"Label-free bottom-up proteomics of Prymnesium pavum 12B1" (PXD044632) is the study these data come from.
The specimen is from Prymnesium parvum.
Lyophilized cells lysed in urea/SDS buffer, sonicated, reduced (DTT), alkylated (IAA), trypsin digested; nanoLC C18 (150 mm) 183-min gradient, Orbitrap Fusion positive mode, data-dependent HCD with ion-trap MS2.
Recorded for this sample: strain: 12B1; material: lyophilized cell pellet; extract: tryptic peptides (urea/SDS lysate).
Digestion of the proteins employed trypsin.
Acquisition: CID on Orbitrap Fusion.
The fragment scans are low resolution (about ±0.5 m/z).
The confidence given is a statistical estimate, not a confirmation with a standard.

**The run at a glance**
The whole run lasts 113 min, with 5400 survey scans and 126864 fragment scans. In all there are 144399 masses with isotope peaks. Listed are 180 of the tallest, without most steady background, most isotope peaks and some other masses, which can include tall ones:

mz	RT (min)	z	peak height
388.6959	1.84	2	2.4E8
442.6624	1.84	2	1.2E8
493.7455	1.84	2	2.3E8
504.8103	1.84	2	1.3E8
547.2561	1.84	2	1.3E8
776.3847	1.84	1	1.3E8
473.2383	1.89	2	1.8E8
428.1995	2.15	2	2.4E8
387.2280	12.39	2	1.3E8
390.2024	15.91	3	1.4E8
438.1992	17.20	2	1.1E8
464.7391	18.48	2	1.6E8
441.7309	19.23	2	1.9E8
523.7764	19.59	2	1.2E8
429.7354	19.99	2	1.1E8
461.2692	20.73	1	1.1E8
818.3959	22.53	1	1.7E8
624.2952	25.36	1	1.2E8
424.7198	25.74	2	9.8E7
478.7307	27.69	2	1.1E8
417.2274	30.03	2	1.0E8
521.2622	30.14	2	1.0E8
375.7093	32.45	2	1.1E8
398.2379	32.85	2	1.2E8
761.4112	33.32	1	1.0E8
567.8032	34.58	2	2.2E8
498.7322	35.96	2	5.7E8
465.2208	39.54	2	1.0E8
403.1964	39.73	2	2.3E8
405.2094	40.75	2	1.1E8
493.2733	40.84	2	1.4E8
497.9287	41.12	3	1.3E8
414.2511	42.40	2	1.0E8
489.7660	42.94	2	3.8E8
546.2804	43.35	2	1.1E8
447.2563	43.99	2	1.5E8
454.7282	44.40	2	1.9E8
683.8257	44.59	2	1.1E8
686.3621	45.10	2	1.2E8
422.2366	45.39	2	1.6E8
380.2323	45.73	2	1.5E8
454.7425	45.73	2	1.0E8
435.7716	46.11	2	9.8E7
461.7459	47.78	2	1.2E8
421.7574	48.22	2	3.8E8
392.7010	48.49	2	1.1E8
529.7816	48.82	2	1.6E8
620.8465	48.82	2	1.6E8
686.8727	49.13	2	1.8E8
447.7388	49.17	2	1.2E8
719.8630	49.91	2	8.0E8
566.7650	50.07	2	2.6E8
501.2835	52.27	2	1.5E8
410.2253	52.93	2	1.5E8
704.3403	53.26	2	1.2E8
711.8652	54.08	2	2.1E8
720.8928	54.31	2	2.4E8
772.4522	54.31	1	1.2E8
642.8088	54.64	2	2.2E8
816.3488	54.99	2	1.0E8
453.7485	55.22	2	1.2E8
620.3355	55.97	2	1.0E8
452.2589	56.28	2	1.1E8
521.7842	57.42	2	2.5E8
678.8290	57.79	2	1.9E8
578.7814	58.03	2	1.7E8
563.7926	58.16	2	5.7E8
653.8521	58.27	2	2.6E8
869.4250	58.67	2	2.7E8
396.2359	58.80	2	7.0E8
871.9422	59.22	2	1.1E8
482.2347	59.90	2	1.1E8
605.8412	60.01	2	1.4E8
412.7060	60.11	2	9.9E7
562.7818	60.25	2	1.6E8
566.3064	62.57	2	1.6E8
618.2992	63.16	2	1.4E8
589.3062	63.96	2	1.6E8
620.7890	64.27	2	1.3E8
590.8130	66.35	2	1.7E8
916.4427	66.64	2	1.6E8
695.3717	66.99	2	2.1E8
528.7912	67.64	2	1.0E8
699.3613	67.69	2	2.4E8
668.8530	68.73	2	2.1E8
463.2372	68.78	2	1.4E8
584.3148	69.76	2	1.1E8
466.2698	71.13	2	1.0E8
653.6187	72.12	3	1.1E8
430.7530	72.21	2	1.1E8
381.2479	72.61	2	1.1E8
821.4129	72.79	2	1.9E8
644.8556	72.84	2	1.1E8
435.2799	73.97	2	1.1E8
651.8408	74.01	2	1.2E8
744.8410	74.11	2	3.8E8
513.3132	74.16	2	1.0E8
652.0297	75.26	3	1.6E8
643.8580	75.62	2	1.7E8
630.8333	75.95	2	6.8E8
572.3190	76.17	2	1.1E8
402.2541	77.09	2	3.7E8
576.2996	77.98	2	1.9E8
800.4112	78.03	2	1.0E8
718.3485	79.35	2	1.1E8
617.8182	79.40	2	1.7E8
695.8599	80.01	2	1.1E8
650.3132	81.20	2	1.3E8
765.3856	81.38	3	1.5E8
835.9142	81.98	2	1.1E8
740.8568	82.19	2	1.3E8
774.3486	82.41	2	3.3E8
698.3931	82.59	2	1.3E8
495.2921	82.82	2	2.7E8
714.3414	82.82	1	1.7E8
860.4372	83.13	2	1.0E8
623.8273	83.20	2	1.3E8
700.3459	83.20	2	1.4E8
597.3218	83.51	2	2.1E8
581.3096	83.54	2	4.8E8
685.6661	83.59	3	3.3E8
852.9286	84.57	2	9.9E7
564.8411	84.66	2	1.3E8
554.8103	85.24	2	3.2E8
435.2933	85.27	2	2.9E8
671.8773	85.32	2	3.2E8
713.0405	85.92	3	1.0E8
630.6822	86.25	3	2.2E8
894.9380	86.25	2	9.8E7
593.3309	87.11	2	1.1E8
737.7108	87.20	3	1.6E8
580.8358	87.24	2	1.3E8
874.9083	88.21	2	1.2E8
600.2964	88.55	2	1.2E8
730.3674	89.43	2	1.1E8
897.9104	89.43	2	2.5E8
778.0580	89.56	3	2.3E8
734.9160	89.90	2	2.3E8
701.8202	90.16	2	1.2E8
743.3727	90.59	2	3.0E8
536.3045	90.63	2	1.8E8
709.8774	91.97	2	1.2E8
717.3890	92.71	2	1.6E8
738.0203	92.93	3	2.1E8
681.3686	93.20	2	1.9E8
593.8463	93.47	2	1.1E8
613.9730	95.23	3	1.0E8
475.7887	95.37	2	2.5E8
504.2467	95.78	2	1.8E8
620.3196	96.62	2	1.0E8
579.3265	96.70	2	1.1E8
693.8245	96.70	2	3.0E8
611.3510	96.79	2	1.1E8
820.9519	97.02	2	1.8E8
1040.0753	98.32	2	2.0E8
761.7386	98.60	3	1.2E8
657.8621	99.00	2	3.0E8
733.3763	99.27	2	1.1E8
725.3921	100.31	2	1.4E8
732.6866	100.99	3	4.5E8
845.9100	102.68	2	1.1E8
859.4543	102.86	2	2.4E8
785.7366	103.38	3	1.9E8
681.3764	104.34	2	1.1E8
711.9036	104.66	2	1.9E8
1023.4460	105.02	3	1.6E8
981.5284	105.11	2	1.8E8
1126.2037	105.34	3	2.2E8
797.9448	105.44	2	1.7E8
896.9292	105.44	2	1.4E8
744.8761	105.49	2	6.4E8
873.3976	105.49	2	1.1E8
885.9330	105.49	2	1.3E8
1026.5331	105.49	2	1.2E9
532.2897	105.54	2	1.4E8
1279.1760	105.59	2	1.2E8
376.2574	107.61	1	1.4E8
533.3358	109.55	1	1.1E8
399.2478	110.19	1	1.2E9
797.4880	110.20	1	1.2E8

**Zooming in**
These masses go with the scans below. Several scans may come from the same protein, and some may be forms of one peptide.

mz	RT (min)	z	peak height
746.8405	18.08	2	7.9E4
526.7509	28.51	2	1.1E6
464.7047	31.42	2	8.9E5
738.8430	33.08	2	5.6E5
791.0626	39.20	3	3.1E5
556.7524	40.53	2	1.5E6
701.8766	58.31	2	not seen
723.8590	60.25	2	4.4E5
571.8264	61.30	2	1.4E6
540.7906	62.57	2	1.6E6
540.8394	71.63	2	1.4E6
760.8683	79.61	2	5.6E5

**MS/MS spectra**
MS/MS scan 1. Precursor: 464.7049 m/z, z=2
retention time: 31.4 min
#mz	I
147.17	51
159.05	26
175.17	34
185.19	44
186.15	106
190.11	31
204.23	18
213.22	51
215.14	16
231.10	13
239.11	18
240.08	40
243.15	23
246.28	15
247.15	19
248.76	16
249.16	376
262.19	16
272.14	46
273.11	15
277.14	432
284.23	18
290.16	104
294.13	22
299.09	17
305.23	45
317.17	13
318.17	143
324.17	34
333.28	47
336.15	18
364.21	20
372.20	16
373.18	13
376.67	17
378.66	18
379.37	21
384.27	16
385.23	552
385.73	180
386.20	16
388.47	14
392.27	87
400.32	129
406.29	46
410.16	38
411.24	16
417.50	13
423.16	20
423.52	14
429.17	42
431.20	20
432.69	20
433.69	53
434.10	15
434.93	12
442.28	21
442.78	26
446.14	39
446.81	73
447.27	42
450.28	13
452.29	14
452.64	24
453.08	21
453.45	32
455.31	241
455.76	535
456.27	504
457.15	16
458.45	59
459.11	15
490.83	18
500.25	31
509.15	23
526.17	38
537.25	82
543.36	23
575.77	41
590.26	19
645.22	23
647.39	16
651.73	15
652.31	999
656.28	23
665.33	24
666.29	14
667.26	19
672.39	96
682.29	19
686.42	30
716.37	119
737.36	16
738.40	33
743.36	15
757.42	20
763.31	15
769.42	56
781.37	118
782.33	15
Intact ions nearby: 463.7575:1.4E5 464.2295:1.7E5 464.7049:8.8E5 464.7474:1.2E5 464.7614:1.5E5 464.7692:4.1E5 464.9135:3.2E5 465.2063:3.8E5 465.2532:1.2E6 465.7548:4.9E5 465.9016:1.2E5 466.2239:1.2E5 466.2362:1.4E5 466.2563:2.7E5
Shortlist:
#1 FEDMTGTK	99%
Identified fragments:
y1 147.17
y3 305.23
y4 406.29
y5 537.25
y6 652.31
y7 781.37
b2 277.14
b3 392.27
a2 249.16
a3 364.21
precursor-H2O 2+ 455.76

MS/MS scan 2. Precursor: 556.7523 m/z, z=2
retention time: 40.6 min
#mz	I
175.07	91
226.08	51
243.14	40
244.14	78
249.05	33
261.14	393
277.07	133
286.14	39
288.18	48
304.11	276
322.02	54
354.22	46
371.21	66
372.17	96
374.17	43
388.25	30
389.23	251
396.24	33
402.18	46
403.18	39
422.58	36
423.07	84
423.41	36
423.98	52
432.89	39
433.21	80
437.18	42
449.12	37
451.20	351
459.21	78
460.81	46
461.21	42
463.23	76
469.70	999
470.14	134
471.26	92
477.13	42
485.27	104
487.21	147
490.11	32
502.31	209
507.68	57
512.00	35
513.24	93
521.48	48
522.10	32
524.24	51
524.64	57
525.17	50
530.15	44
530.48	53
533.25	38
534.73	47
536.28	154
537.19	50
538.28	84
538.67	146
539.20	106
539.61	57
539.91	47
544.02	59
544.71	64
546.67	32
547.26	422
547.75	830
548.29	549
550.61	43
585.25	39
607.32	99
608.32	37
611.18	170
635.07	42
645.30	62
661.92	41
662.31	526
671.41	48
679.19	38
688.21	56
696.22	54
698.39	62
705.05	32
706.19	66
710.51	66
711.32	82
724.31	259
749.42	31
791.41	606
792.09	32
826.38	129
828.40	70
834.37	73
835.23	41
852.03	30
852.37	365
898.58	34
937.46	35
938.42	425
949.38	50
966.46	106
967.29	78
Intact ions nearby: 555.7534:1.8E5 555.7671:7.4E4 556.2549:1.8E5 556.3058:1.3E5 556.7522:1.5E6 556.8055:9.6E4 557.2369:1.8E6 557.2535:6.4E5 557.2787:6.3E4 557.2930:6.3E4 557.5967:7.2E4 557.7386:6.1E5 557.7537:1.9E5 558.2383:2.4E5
Shortlist:
#1 SSFEC[+57.0215]LQNK	99%
Identified fragments:
y2 261.14
y3 389.23
y4 502.31
y5 662.31
y6 791.41
y7 938.42
y7 2+ 469.70
y8 2+ 513.24
b2 175.07
b4 451.20
b5 611.18
b6 724.31
b7 852.37
b8 966.46
y2-NH3 244.14
y3-H2O 371.21
y3-NH3 372.17
y4-NH3 485.27
y5-NH3 645.30
b3-H2O 304.11
b4-H2O 433.21
b7-H2O 834.37
b8-NH3 949.38
precursor-H2O 2+ 547.75
b7-H2O isotope 835.23
b8 isotope 967.29

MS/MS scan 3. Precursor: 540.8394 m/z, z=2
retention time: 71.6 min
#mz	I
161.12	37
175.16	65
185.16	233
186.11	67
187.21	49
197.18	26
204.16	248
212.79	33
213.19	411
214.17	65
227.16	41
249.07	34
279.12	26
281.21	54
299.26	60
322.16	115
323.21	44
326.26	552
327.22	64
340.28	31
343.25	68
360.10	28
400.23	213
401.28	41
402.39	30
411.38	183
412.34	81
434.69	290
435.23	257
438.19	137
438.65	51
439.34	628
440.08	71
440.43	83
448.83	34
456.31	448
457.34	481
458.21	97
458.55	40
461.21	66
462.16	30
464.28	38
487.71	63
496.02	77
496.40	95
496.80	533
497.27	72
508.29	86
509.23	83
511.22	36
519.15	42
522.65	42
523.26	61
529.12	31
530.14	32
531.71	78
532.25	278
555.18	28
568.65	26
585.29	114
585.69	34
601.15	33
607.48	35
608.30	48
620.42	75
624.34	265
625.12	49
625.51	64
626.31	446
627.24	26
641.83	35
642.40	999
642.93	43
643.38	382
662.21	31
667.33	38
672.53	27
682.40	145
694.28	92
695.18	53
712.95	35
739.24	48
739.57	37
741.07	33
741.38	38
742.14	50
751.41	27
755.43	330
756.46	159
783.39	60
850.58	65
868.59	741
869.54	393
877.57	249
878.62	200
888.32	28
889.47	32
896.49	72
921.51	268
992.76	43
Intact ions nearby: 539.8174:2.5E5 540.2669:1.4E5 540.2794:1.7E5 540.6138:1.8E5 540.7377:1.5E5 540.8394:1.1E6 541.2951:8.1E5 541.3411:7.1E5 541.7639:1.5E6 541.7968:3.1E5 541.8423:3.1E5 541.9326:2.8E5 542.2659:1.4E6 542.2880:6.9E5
Shortlist:
#1 LVLLGQPGVGK	99%
Identified fragments:
y2 204.16
y5 457.34
y6 585.29
y7 642.40
y7 2+ 322.16
y8 755.43
y9 868.59
y9 2+ 434.69
b2 213.19
b3 326.26
b4 439.34
b5 496.40
b6 624.34
b9 877.57
y4-NH3 343.25
b6-NH3 607.48
a2 185.16
a4 411.38
y5 isotope 458.21
y8 isotope 756.46
y9 isotope 869.54

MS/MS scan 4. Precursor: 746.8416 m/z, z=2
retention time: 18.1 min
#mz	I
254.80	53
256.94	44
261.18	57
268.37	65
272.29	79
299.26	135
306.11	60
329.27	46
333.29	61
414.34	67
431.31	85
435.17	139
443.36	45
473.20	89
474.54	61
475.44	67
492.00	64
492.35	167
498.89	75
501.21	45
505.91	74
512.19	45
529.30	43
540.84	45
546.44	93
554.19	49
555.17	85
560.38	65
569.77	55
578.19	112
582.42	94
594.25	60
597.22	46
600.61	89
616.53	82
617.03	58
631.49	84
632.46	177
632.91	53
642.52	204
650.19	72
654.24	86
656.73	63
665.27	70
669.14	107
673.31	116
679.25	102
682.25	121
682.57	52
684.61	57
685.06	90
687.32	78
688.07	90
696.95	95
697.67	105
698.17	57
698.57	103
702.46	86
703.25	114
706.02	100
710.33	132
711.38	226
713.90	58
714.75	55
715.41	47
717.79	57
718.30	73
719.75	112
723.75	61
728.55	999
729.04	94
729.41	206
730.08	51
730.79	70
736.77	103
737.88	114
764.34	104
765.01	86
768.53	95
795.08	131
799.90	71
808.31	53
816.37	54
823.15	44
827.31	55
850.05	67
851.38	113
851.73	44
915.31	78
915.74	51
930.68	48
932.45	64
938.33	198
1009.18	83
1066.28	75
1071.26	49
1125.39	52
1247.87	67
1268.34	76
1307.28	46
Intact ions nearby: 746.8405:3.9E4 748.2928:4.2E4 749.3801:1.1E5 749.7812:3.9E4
Shortlist:
#1 ANLQQSSGEM[+15.9949]GQAR	99%
Identified fragments:
y4 431.31
y5 578.19
y7 764.34
y8 851.38
y9 938.33
y12 2+ 654.24
b3 299.26
b5 555.17
b6 642.52
b9 915.31
b7-H2O or y13 2+ 711.38
precursor-H2O 2+ 737.88

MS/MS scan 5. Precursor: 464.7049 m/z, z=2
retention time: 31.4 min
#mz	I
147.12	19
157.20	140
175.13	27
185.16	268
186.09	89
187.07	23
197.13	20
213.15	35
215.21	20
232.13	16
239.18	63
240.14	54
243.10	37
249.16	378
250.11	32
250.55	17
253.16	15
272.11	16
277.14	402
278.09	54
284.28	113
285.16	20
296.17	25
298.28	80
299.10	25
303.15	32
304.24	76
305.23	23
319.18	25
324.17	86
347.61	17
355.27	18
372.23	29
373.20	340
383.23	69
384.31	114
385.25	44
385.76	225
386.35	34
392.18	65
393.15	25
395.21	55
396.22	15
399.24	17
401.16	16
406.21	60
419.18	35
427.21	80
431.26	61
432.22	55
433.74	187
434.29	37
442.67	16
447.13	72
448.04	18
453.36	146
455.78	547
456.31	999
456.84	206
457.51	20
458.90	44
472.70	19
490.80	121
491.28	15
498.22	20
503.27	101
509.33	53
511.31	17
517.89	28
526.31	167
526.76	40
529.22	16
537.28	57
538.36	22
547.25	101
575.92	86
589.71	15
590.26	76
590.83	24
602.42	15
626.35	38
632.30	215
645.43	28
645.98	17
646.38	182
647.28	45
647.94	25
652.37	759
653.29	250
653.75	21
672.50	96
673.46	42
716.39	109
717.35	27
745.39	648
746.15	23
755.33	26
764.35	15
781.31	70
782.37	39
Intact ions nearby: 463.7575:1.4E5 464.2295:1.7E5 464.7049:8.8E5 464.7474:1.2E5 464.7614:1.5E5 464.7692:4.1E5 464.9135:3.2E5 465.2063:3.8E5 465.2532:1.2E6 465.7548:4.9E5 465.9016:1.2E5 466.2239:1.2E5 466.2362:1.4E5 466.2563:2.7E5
Same precursor as scan 1 and at about the same time. Shared peaks include scan 1's b2, b3, y4, y5, y6 and y7.
Shortlist:
#1 FEDMTGTK	95%
Identified fragments:
y4 406.21
y5 537.28
y6 652.37
y7 781.31
b2 277.14
b3 392.18
a2 249.16
precursor-H2O 2+ 455.78
y5 isotope 538.36
y6 isotope 653.29

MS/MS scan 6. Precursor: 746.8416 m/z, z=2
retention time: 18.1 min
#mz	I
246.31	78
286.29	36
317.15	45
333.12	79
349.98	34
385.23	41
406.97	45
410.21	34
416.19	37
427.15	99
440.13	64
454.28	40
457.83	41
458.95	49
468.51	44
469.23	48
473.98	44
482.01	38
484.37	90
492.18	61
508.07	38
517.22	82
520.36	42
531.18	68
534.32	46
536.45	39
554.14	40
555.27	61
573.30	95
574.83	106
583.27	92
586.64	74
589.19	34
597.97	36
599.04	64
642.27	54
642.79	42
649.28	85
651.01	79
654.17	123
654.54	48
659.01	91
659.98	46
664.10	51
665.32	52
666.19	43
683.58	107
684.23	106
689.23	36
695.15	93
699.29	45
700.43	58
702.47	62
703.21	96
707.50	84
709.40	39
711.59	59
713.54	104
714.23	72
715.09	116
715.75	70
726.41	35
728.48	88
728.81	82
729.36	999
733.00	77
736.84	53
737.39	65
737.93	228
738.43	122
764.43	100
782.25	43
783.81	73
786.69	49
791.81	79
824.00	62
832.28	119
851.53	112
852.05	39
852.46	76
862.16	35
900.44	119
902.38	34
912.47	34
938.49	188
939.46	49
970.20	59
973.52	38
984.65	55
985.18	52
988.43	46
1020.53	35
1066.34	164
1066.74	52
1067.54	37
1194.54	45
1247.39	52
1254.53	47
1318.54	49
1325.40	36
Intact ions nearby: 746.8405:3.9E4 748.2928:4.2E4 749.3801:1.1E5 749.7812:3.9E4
Same precursor as scan 4 and at about the same time. The peaks in common include that scan's b5, b6, y7, y8 and y9.
Shortlist:
#1 ANLQQSSGEM[+15.9949]GQAR	99%
Identified fragments:
y2 246.31
y6 707.50
y7 764.43
y8 851.53
y9 938.49
y10 1066.34
y11 1194.54
b4 427.15
b5 555.27
b6 642.27
b7 729.36
b13 1318.54
b4-NH3 410.21
precursor-H2O 2+ 737.93
y9 isotope 939.46

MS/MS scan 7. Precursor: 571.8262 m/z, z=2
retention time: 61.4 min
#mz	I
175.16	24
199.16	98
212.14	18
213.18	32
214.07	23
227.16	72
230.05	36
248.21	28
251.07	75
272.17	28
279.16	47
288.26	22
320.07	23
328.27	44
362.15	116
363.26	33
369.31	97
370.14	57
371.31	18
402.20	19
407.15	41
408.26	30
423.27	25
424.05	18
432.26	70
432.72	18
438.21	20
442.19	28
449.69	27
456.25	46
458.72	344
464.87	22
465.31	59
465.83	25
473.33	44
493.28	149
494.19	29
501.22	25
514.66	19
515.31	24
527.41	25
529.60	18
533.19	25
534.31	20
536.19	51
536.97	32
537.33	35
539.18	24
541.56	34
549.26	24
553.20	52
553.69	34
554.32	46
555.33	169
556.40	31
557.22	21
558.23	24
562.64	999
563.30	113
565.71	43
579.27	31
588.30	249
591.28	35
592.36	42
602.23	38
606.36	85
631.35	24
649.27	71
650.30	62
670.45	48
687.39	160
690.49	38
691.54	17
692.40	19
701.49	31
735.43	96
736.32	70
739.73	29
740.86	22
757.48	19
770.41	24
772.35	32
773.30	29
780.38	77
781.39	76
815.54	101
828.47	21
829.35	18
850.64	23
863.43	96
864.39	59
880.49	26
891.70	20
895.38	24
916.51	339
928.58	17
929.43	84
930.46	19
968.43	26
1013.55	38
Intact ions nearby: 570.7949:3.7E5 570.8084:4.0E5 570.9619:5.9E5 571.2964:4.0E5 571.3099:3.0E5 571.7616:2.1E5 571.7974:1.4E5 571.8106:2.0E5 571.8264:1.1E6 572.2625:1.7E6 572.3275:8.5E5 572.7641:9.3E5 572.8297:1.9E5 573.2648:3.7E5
Shortlist:
#1 ILTQVDANLR	99%
Identified fragments:
y1 175.16
y2 288.26
y4 473.33
y5 588.30
y6 687.39
y7 815.54
y8 916.51
y8 2+ 458.72
b2 227.16
b3 328.27
b5 555.33
a2 199.16
a5 527.41
precursor-H2O 2+ 562.64
b5 isotope 556.40

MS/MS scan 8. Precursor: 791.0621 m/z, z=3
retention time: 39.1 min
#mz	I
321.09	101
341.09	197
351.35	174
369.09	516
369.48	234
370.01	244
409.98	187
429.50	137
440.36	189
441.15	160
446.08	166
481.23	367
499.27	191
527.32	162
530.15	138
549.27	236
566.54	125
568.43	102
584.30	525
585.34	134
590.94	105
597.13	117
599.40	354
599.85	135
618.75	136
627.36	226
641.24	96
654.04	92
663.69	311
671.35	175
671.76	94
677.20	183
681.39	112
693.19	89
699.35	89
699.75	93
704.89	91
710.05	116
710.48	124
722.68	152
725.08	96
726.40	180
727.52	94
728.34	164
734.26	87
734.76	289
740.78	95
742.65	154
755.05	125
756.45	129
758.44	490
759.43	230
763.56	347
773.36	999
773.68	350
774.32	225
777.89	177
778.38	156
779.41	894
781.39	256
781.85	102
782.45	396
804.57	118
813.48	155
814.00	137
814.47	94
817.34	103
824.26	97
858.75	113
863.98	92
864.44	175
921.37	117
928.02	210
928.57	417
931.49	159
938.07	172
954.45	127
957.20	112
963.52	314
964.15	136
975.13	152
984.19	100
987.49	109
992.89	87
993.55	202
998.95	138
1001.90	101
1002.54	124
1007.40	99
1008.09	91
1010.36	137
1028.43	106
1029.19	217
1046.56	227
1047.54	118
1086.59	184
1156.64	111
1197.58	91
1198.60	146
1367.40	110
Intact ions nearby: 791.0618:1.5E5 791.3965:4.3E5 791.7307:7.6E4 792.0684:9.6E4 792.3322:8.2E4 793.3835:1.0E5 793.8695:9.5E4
Shortlist:
#1 EAGTSAQTASAAKPLGTASSGSAPPR	99%
Identified fragments:
y3 369.09
y4 440.36
y5 527.32
y6 584.30
y7 671.35
y8 758.44
y11 987.49
y13 1197.58
y13 2+ 599.40
y14 2+ 663.69
y16 2+ 734.76
y17 2+ 777.89
y18 2+ 813.48
y19 2+ 863.98
y20 2+ 928.02
y21 2+ 963.52
y22 2+ 1007.40
b9 817.34
b12 1046.56
b15 2+ 693.19
b6-H2O 499.27
b8-H2O 728.34
b7-H2O or b14-H2O 2+ 627.36
y6 isotope 585.34
y8 isotope 759.43
b12 isotope 1047.54

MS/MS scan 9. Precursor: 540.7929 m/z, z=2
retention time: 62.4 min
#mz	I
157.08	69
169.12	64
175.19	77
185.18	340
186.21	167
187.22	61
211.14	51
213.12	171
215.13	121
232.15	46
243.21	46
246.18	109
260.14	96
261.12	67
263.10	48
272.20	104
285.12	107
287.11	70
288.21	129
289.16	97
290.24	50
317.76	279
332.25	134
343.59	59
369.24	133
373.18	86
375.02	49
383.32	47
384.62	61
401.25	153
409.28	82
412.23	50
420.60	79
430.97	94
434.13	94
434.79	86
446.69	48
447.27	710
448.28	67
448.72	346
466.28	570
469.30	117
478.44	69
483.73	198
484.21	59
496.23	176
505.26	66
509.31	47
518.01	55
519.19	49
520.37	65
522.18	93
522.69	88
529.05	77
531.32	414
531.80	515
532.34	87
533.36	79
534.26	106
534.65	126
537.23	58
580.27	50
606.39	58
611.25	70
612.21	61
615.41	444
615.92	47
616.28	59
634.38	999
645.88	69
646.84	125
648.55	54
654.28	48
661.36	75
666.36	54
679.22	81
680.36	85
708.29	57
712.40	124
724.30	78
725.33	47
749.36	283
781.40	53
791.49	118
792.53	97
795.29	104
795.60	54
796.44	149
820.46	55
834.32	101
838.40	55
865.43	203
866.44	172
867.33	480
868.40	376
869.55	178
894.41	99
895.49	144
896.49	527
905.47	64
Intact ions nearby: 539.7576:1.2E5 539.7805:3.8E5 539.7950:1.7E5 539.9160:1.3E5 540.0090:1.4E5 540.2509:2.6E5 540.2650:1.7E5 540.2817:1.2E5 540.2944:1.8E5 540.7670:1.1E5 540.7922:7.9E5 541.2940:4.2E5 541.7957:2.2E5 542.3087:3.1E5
Shortlist:
#1 AIFDPAPPPR	99%
Identified fragments:
y1 175.19
y2 272.20
y3 369.24
y4 466.28
y6 634.38
y6 2+ 317.76
y7 749.36
y8 896.49
y8 2+ 448.72
b2 185.18
b3 332.25
b4 447.27
b6 615.41
b7 712.40
y5-NH3 520.37
b8-H2O 791.49
a8 781.40
precursor-H2O 2+ 531.80

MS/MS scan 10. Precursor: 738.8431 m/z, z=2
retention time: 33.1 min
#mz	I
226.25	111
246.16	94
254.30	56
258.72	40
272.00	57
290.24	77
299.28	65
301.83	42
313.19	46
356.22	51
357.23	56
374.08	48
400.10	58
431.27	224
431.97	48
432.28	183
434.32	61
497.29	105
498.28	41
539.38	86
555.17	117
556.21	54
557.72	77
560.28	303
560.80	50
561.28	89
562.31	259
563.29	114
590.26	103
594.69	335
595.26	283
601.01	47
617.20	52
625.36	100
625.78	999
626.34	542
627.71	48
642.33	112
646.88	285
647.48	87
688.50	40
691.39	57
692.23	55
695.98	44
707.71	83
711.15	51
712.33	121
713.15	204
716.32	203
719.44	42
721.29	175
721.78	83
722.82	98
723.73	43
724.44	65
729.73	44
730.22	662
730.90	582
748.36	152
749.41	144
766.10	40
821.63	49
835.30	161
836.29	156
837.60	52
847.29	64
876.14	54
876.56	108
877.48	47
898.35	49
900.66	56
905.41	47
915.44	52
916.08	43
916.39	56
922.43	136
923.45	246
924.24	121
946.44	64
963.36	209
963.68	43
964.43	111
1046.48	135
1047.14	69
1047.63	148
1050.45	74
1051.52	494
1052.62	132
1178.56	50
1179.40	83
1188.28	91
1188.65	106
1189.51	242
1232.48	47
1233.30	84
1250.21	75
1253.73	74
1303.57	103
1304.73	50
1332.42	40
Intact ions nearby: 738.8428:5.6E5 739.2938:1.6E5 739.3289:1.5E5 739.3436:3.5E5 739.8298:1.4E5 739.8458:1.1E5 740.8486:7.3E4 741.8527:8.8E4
Relative to scan 4, the neutral mass is about 16.00 Da lighter. The peaks in common include that scan's b3, b5, b6, b9 and y4. Moved by the same mass: scan 4's y5 to 562.31, y7 to 748.36, y8 to 835.30, y9 to 922.43.
Shortlist:
#1 ANLQQSSGEMGQAR	99%
Identified fragments:
y2 246.16
y4 431.27
y5 562.31
y6 691.39
y7 748.36
y8 835.30
y9 922.43
y10 1050.45
y11 1178.56
b3 299.28
b5 555.17
b6 642.33
b9 915.44
b10 1046.48
y3-H2O 356.22
y3-NH3 357.23
y9-NH3 905.41
b6-NH3 625.36
b7-NH3 712.33
b9-NH3 898.35
precursor-H2O 2+ 730.22
b5 isotope 556.21
y5 isotope 563.29

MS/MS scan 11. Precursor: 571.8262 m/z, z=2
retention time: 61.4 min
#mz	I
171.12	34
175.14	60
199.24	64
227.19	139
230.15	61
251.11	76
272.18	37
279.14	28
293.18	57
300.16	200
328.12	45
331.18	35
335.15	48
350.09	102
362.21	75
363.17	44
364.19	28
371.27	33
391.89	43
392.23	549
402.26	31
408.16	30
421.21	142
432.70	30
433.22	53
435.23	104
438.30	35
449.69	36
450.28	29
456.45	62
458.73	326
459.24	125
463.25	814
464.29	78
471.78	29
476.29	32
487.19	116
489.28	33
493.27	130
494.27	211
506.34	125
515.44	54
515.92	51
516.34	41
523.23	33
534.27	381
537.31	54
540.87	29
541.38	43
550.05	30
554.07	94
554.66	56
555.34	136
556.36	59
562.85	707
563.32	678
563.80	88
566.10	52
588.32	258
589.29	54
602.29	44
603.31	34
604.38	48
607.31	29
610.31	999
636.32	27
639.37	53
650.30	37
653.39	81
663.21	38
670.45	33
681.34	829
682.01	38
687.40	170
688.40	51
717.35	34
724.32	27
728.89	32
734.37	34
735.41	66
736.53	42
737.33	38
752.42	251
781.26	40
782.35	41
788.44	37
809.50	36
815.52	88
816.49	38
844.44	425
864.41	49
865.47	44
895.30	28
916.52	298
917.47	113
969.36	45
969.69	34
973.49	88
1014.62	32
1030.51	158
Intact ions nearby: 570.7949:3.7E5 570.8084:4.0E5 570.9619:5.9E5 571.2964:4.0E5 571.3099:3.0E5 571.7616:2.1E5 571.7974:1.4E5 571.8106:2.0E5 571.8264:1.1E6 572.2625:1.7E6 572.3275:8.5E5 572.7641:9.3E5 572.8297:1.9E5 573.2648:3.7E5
The same precursor as scan 7 and at about the same time. The peaks in common include scan 7's b2, b5, y1, y5, y6, y7, y8 and y8 2+.
Shortlist:
#1 ILTQVDANLR	99%
Identified fragments:
y1 175.14
y3 402.26
y5 588.32
y6 687.40
y7 815.52
y8 916.52
y8 2+ 458.73
b2 227.19
b5 555.34
y9-H2O 2+ 506.34
b4-H2O 438.30
b5-H2O 537.31
b6-NH3 653.39
a2 199.24
a3 300.16
precursor-H2O 2+ 562.85
b5 isotope 556.36
y5 isotope 589.29
y6 isotope 688.40
y7 isotope 816.49
y8 isotope 917.47

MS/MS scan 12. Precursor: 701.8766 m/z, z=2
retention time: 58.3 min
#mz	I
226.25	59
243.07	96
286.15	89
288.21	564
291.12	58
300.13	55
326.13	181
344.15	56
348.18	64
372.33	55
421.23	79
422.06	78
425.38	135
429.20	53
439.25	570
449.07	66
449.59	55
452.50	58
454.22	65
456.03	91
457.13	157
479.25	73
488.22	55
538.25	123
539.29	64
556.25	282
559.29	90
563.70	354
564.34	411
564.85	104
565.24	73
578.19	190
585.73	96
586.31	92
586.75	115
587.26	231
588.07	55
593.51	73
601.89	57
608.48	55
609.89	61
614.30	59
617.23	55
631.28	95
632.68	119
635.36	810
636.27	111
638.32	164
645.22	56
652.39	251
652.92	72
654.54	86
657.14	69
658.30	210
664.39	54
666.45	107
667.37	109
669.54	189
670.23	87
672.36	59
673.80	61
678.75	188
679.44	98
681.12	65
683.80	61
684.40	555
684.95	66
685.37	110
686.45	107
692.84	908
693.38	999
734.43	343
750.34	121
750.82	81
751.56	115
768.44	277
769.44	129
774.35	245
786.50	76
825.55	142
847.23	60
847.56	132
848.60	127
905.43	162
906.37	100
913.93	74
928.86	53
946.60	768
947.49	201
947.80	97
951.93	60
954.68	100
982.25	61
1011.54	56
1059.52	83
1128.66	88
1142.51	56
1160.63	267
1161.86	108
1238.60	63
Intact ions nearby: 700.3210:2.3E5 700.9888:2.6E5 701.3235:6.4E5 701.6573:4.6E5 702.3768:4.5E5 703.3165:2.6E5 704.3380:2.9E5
Shortlist:
#1 NQTIVLVGETGSGK	99%
Identified fragments:
y3 291.12
y4 348.18
y5 449.07
y6 578.19
y7 635.36
y8 734.43
y9 847.56
y10 946.60
y11 1059.52
y12 1160.63
b2 243.07
b3 344.15
b4 457.13
b5 556.25
b6 669.54
b7 768.44
b8 825.55
b9 954.68
y7-H2O 617.23
y12-H2O 1142.51
b2-NH3 226.25
b3-H2O 326.13
b4-H2O 439.25
b5-H2O 538.25
b6-NH3 652.39
b7-H2O 750.34
b13-H2O 1238.60
a4 429.20
precursor-H2O 2+ 692.84
y7 isotope 636.27
b7 isotope 769.44
y10 isotope 947.49

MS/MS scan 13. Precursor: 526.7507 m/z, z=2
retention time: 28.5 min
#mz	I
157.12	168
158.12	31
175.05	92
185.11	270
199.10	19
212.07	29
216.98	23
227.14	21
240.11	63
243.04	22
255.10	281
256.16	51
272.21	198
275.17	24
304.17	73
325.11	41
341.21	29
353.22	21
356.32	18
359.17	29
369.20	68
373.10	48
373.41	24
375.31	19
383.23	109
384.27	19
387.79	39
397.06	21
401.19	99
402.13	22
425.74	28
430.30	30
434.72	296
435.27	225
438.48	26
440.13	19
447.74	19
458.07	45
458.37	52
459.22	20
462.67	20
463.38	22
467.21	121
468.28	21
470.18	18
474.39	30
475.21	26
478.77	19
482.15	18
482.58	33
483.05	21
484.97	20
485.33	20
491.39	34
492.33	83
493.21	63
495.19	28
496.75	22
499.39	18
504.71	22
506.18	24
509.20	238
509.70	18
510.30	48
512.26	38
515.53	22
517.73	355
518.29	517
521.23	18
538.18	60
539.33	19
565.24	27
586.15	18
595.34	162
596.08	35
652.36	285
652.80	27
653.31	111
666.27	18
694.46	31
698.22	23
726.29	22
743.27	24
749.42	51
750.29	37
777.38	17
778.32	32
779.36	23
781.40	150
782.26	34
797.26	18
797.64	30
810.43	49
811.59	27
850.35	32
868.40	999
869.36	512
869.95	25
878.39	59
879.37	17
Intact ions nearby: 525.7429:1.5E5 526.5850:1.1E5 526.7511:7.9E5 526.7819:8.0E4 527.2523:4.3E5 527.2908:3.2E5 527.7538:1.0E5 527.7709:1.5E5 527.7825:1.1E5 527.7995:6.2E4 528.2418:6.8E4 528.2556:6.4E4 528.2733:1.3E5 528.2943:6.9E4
Shortlist:
#1 AISEGQYER	99%
Identified fragments:
y1 175.05
y2 304.17
y3 467.21
y4 595.34
y5 652.36
y6 781.40
y7 868.40
y7 2+ 434.72
b2 185.11
b3 272.21
b4 401.19
b7 749.42
b8 878.39
b3-NH3 255.10
b4-H2O 383.23
a2 or y1-H2O 157.12
precursor-H2O 2+ 517.73
b4-H2O isotope 384.27
b4 isotope 402.13
y3 isotope 468.28
y6 isotope 782.26
y7 isotope 869.36
b8 isotope 879.37

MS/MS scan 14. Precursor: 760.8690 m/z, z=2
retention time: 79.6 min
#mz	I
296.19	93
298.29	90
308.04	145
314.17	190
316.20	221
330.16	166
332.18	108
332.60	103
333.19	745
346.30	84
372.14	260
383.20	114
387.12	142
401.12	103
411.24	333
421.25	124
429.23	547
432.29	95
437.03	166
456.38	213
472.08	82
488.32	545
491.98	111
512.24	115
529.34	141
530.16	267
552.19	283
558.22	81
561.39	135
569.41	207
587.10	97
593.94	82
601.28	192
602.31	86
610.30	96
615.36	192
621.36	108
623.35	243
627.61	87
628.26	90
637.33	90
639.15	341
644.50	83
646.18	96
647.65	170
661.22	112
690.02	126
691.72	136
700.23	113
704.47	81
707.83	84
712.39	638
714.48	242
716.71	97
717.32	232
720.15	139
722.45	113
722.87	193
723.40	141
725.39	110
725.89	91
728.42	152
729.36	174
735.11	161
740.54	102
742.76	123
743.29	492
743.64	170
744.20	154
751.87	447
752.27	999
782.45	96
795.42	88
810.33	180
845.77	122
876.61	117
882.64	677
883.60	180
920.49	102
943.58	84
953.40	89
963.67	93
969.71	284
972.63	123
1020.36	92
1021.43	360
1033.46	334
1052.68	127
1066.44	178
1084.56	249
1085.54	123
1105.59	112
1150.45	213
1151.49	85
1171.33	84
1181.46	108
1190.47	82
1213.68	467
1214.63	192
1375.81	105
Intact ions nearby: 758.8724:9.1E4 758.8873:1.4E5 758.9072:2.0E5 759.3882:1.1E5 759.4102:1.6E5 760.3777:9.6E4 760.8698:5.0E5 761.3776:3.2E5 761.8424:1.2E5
Shortlist:
#1 FC[+57.0215]EDSPALLGVGGAK	99%
Identified fragments:
y4 332.18
y6 488.32
y7 601.28
y8 714.48
y10 882.64
y11 969.71
y12 1084.56
y13 1213.68
b2 308.04
b3 437.03
b4 552.19
b5 639.15
b8 920.49
b9 1033.46
y4-H2O 314.17
precursor-H2O 2+ 752.27
y7 isotope 602.31
y10 isotope 883.60
y12 isotope 1085.54
y13 isotope 1214.63

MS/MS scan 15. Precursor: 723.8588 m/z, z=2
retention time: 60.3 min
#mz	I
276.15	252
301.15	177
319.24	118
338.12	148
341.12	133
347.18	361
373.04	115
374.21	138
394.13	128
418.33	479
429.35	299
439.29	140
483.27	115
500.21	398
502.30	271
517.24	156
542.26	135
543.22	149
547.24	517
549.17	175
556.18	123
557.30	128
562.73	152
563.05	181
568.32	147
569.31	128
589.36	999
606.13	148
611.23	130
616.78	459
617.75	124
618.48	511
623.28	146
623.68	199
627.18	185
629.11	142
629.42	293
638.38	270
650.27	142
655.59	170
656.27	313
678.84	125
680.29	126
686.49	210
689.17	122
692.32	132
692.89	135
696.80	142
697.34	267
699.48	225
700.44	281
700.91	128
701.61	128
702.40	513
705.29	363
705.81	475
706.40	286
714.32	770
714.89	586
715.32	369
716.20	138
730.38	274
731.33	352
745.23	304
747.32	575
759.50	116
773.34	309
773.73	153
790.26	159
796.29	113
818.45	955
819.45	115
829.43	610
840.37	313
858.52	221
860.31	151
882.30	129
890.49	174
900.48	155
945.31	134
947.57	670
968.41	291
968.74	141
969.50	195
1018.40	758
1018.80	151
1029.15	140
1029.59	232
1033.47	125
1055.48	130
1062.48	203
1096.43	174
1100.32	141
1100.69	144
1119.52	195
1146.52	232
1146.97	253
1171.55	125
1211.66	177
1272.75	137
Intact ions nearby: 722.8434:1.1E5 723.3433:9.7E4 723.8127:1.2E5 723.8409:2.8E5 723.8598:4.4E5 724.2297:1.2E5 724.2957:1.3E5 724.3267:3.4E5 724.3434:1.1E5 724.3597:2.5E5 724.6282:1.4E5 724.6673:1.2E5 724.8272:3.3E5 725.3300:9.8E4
Shortlist:
#1 VDLGDSSALSQAQR	99%
Identified fragments:
y3 374.21
y4 502.30
y5 589.36
y6 702.40
y7 773.34
y8 860.31
y9 947.57
y10 1062.48
y11 1119.52
y12 2+ 616.78
b5 500.21
b8 745.23
b9 858.52
b10 945.31
b13 1272.75
b7-H2O 656.27
b9-H2O 840.37
b11-H2O 1055.48
precursor-H2O 2+ 714.89

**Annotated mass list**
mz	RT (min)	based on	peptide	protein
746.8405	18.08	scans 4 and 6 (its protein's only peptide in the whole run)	ANLQQSSGEM[+15.9949]GQAR	Uncharacterized protein (A0AB34IBP9) (rests on one peptide)
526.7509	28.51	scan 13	AISEGQYER	Enhancer of mRNA-decapping protein 4 C-terminal domain-containing protein (A0AB34K0B9)
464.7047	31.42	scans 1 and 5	FEDMTGTK	RNA helicase (A0AB34IPE3)
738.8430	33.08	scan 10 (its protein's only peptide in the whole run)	ANLQQSSGEMGQAR	Uncharacterized protein (A0AB34IBP9) (rests on one peptide)
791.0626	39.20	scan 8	EAGTSAQTASAAKPLGTASSGSAPPR	Enhancer of mRNA-decapping protein 4 C-terminal domain-containing protein (A0AB34K0B9)
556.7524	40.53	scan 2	SSFEC[+57.0215]LQNK	Uncharacterized protein (A0AB34J5U9)
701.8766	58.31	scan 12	NQTIVLVGETGSGK	RNA helicase (A0AB34IPE3)
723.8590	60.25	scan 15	VDLGDSSALSQAQR	RNA helicase (A0AB34IPE3)
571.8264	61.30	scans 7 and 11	ILTQVDANLR	Enhancer of mRNA-decapping protein 4 C-terminal domain-containing protein (A0AB34K0B9)
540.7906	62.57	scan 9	AIFDPAPPPR	RNA helicase (A0AB34IPE3)
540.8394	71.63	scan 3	LVLLGQPGVGK	Uncharacterized protein (A0AB34J5U9)
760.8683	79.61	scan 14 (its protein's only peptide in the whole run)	FC[+57.0215]EDSPALLGVGGAK	Uncharacterized protein (A0AB34IR80) (rests on one peptide)

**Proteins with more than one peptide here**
- Scans 1, 5, 9, 12 and 15: 4 peptides of RNA helicase (AB1Y20_010752, A0AB34IPE3). These scans cover residues 9-22, 64-77, 132-139 and 307-316 of its 700 residues.
- Scans 2 and 3: 2 peptides of Uncharacterized protein (AB1Y20_003767, A0AB34J5U9). These scans cover residues 8-18 and 90-98 of its 200 residues.
- Scans 7, 8, 11 and 13: 3 peptides of Enhancer of mRNA-decapping protein 4 C-terminal domain-containing protein (AB1Y20_009062, A0AB34K0B9). These scans cover residues 920-945, 965-973 and 1054-1063 of its 1096 residues.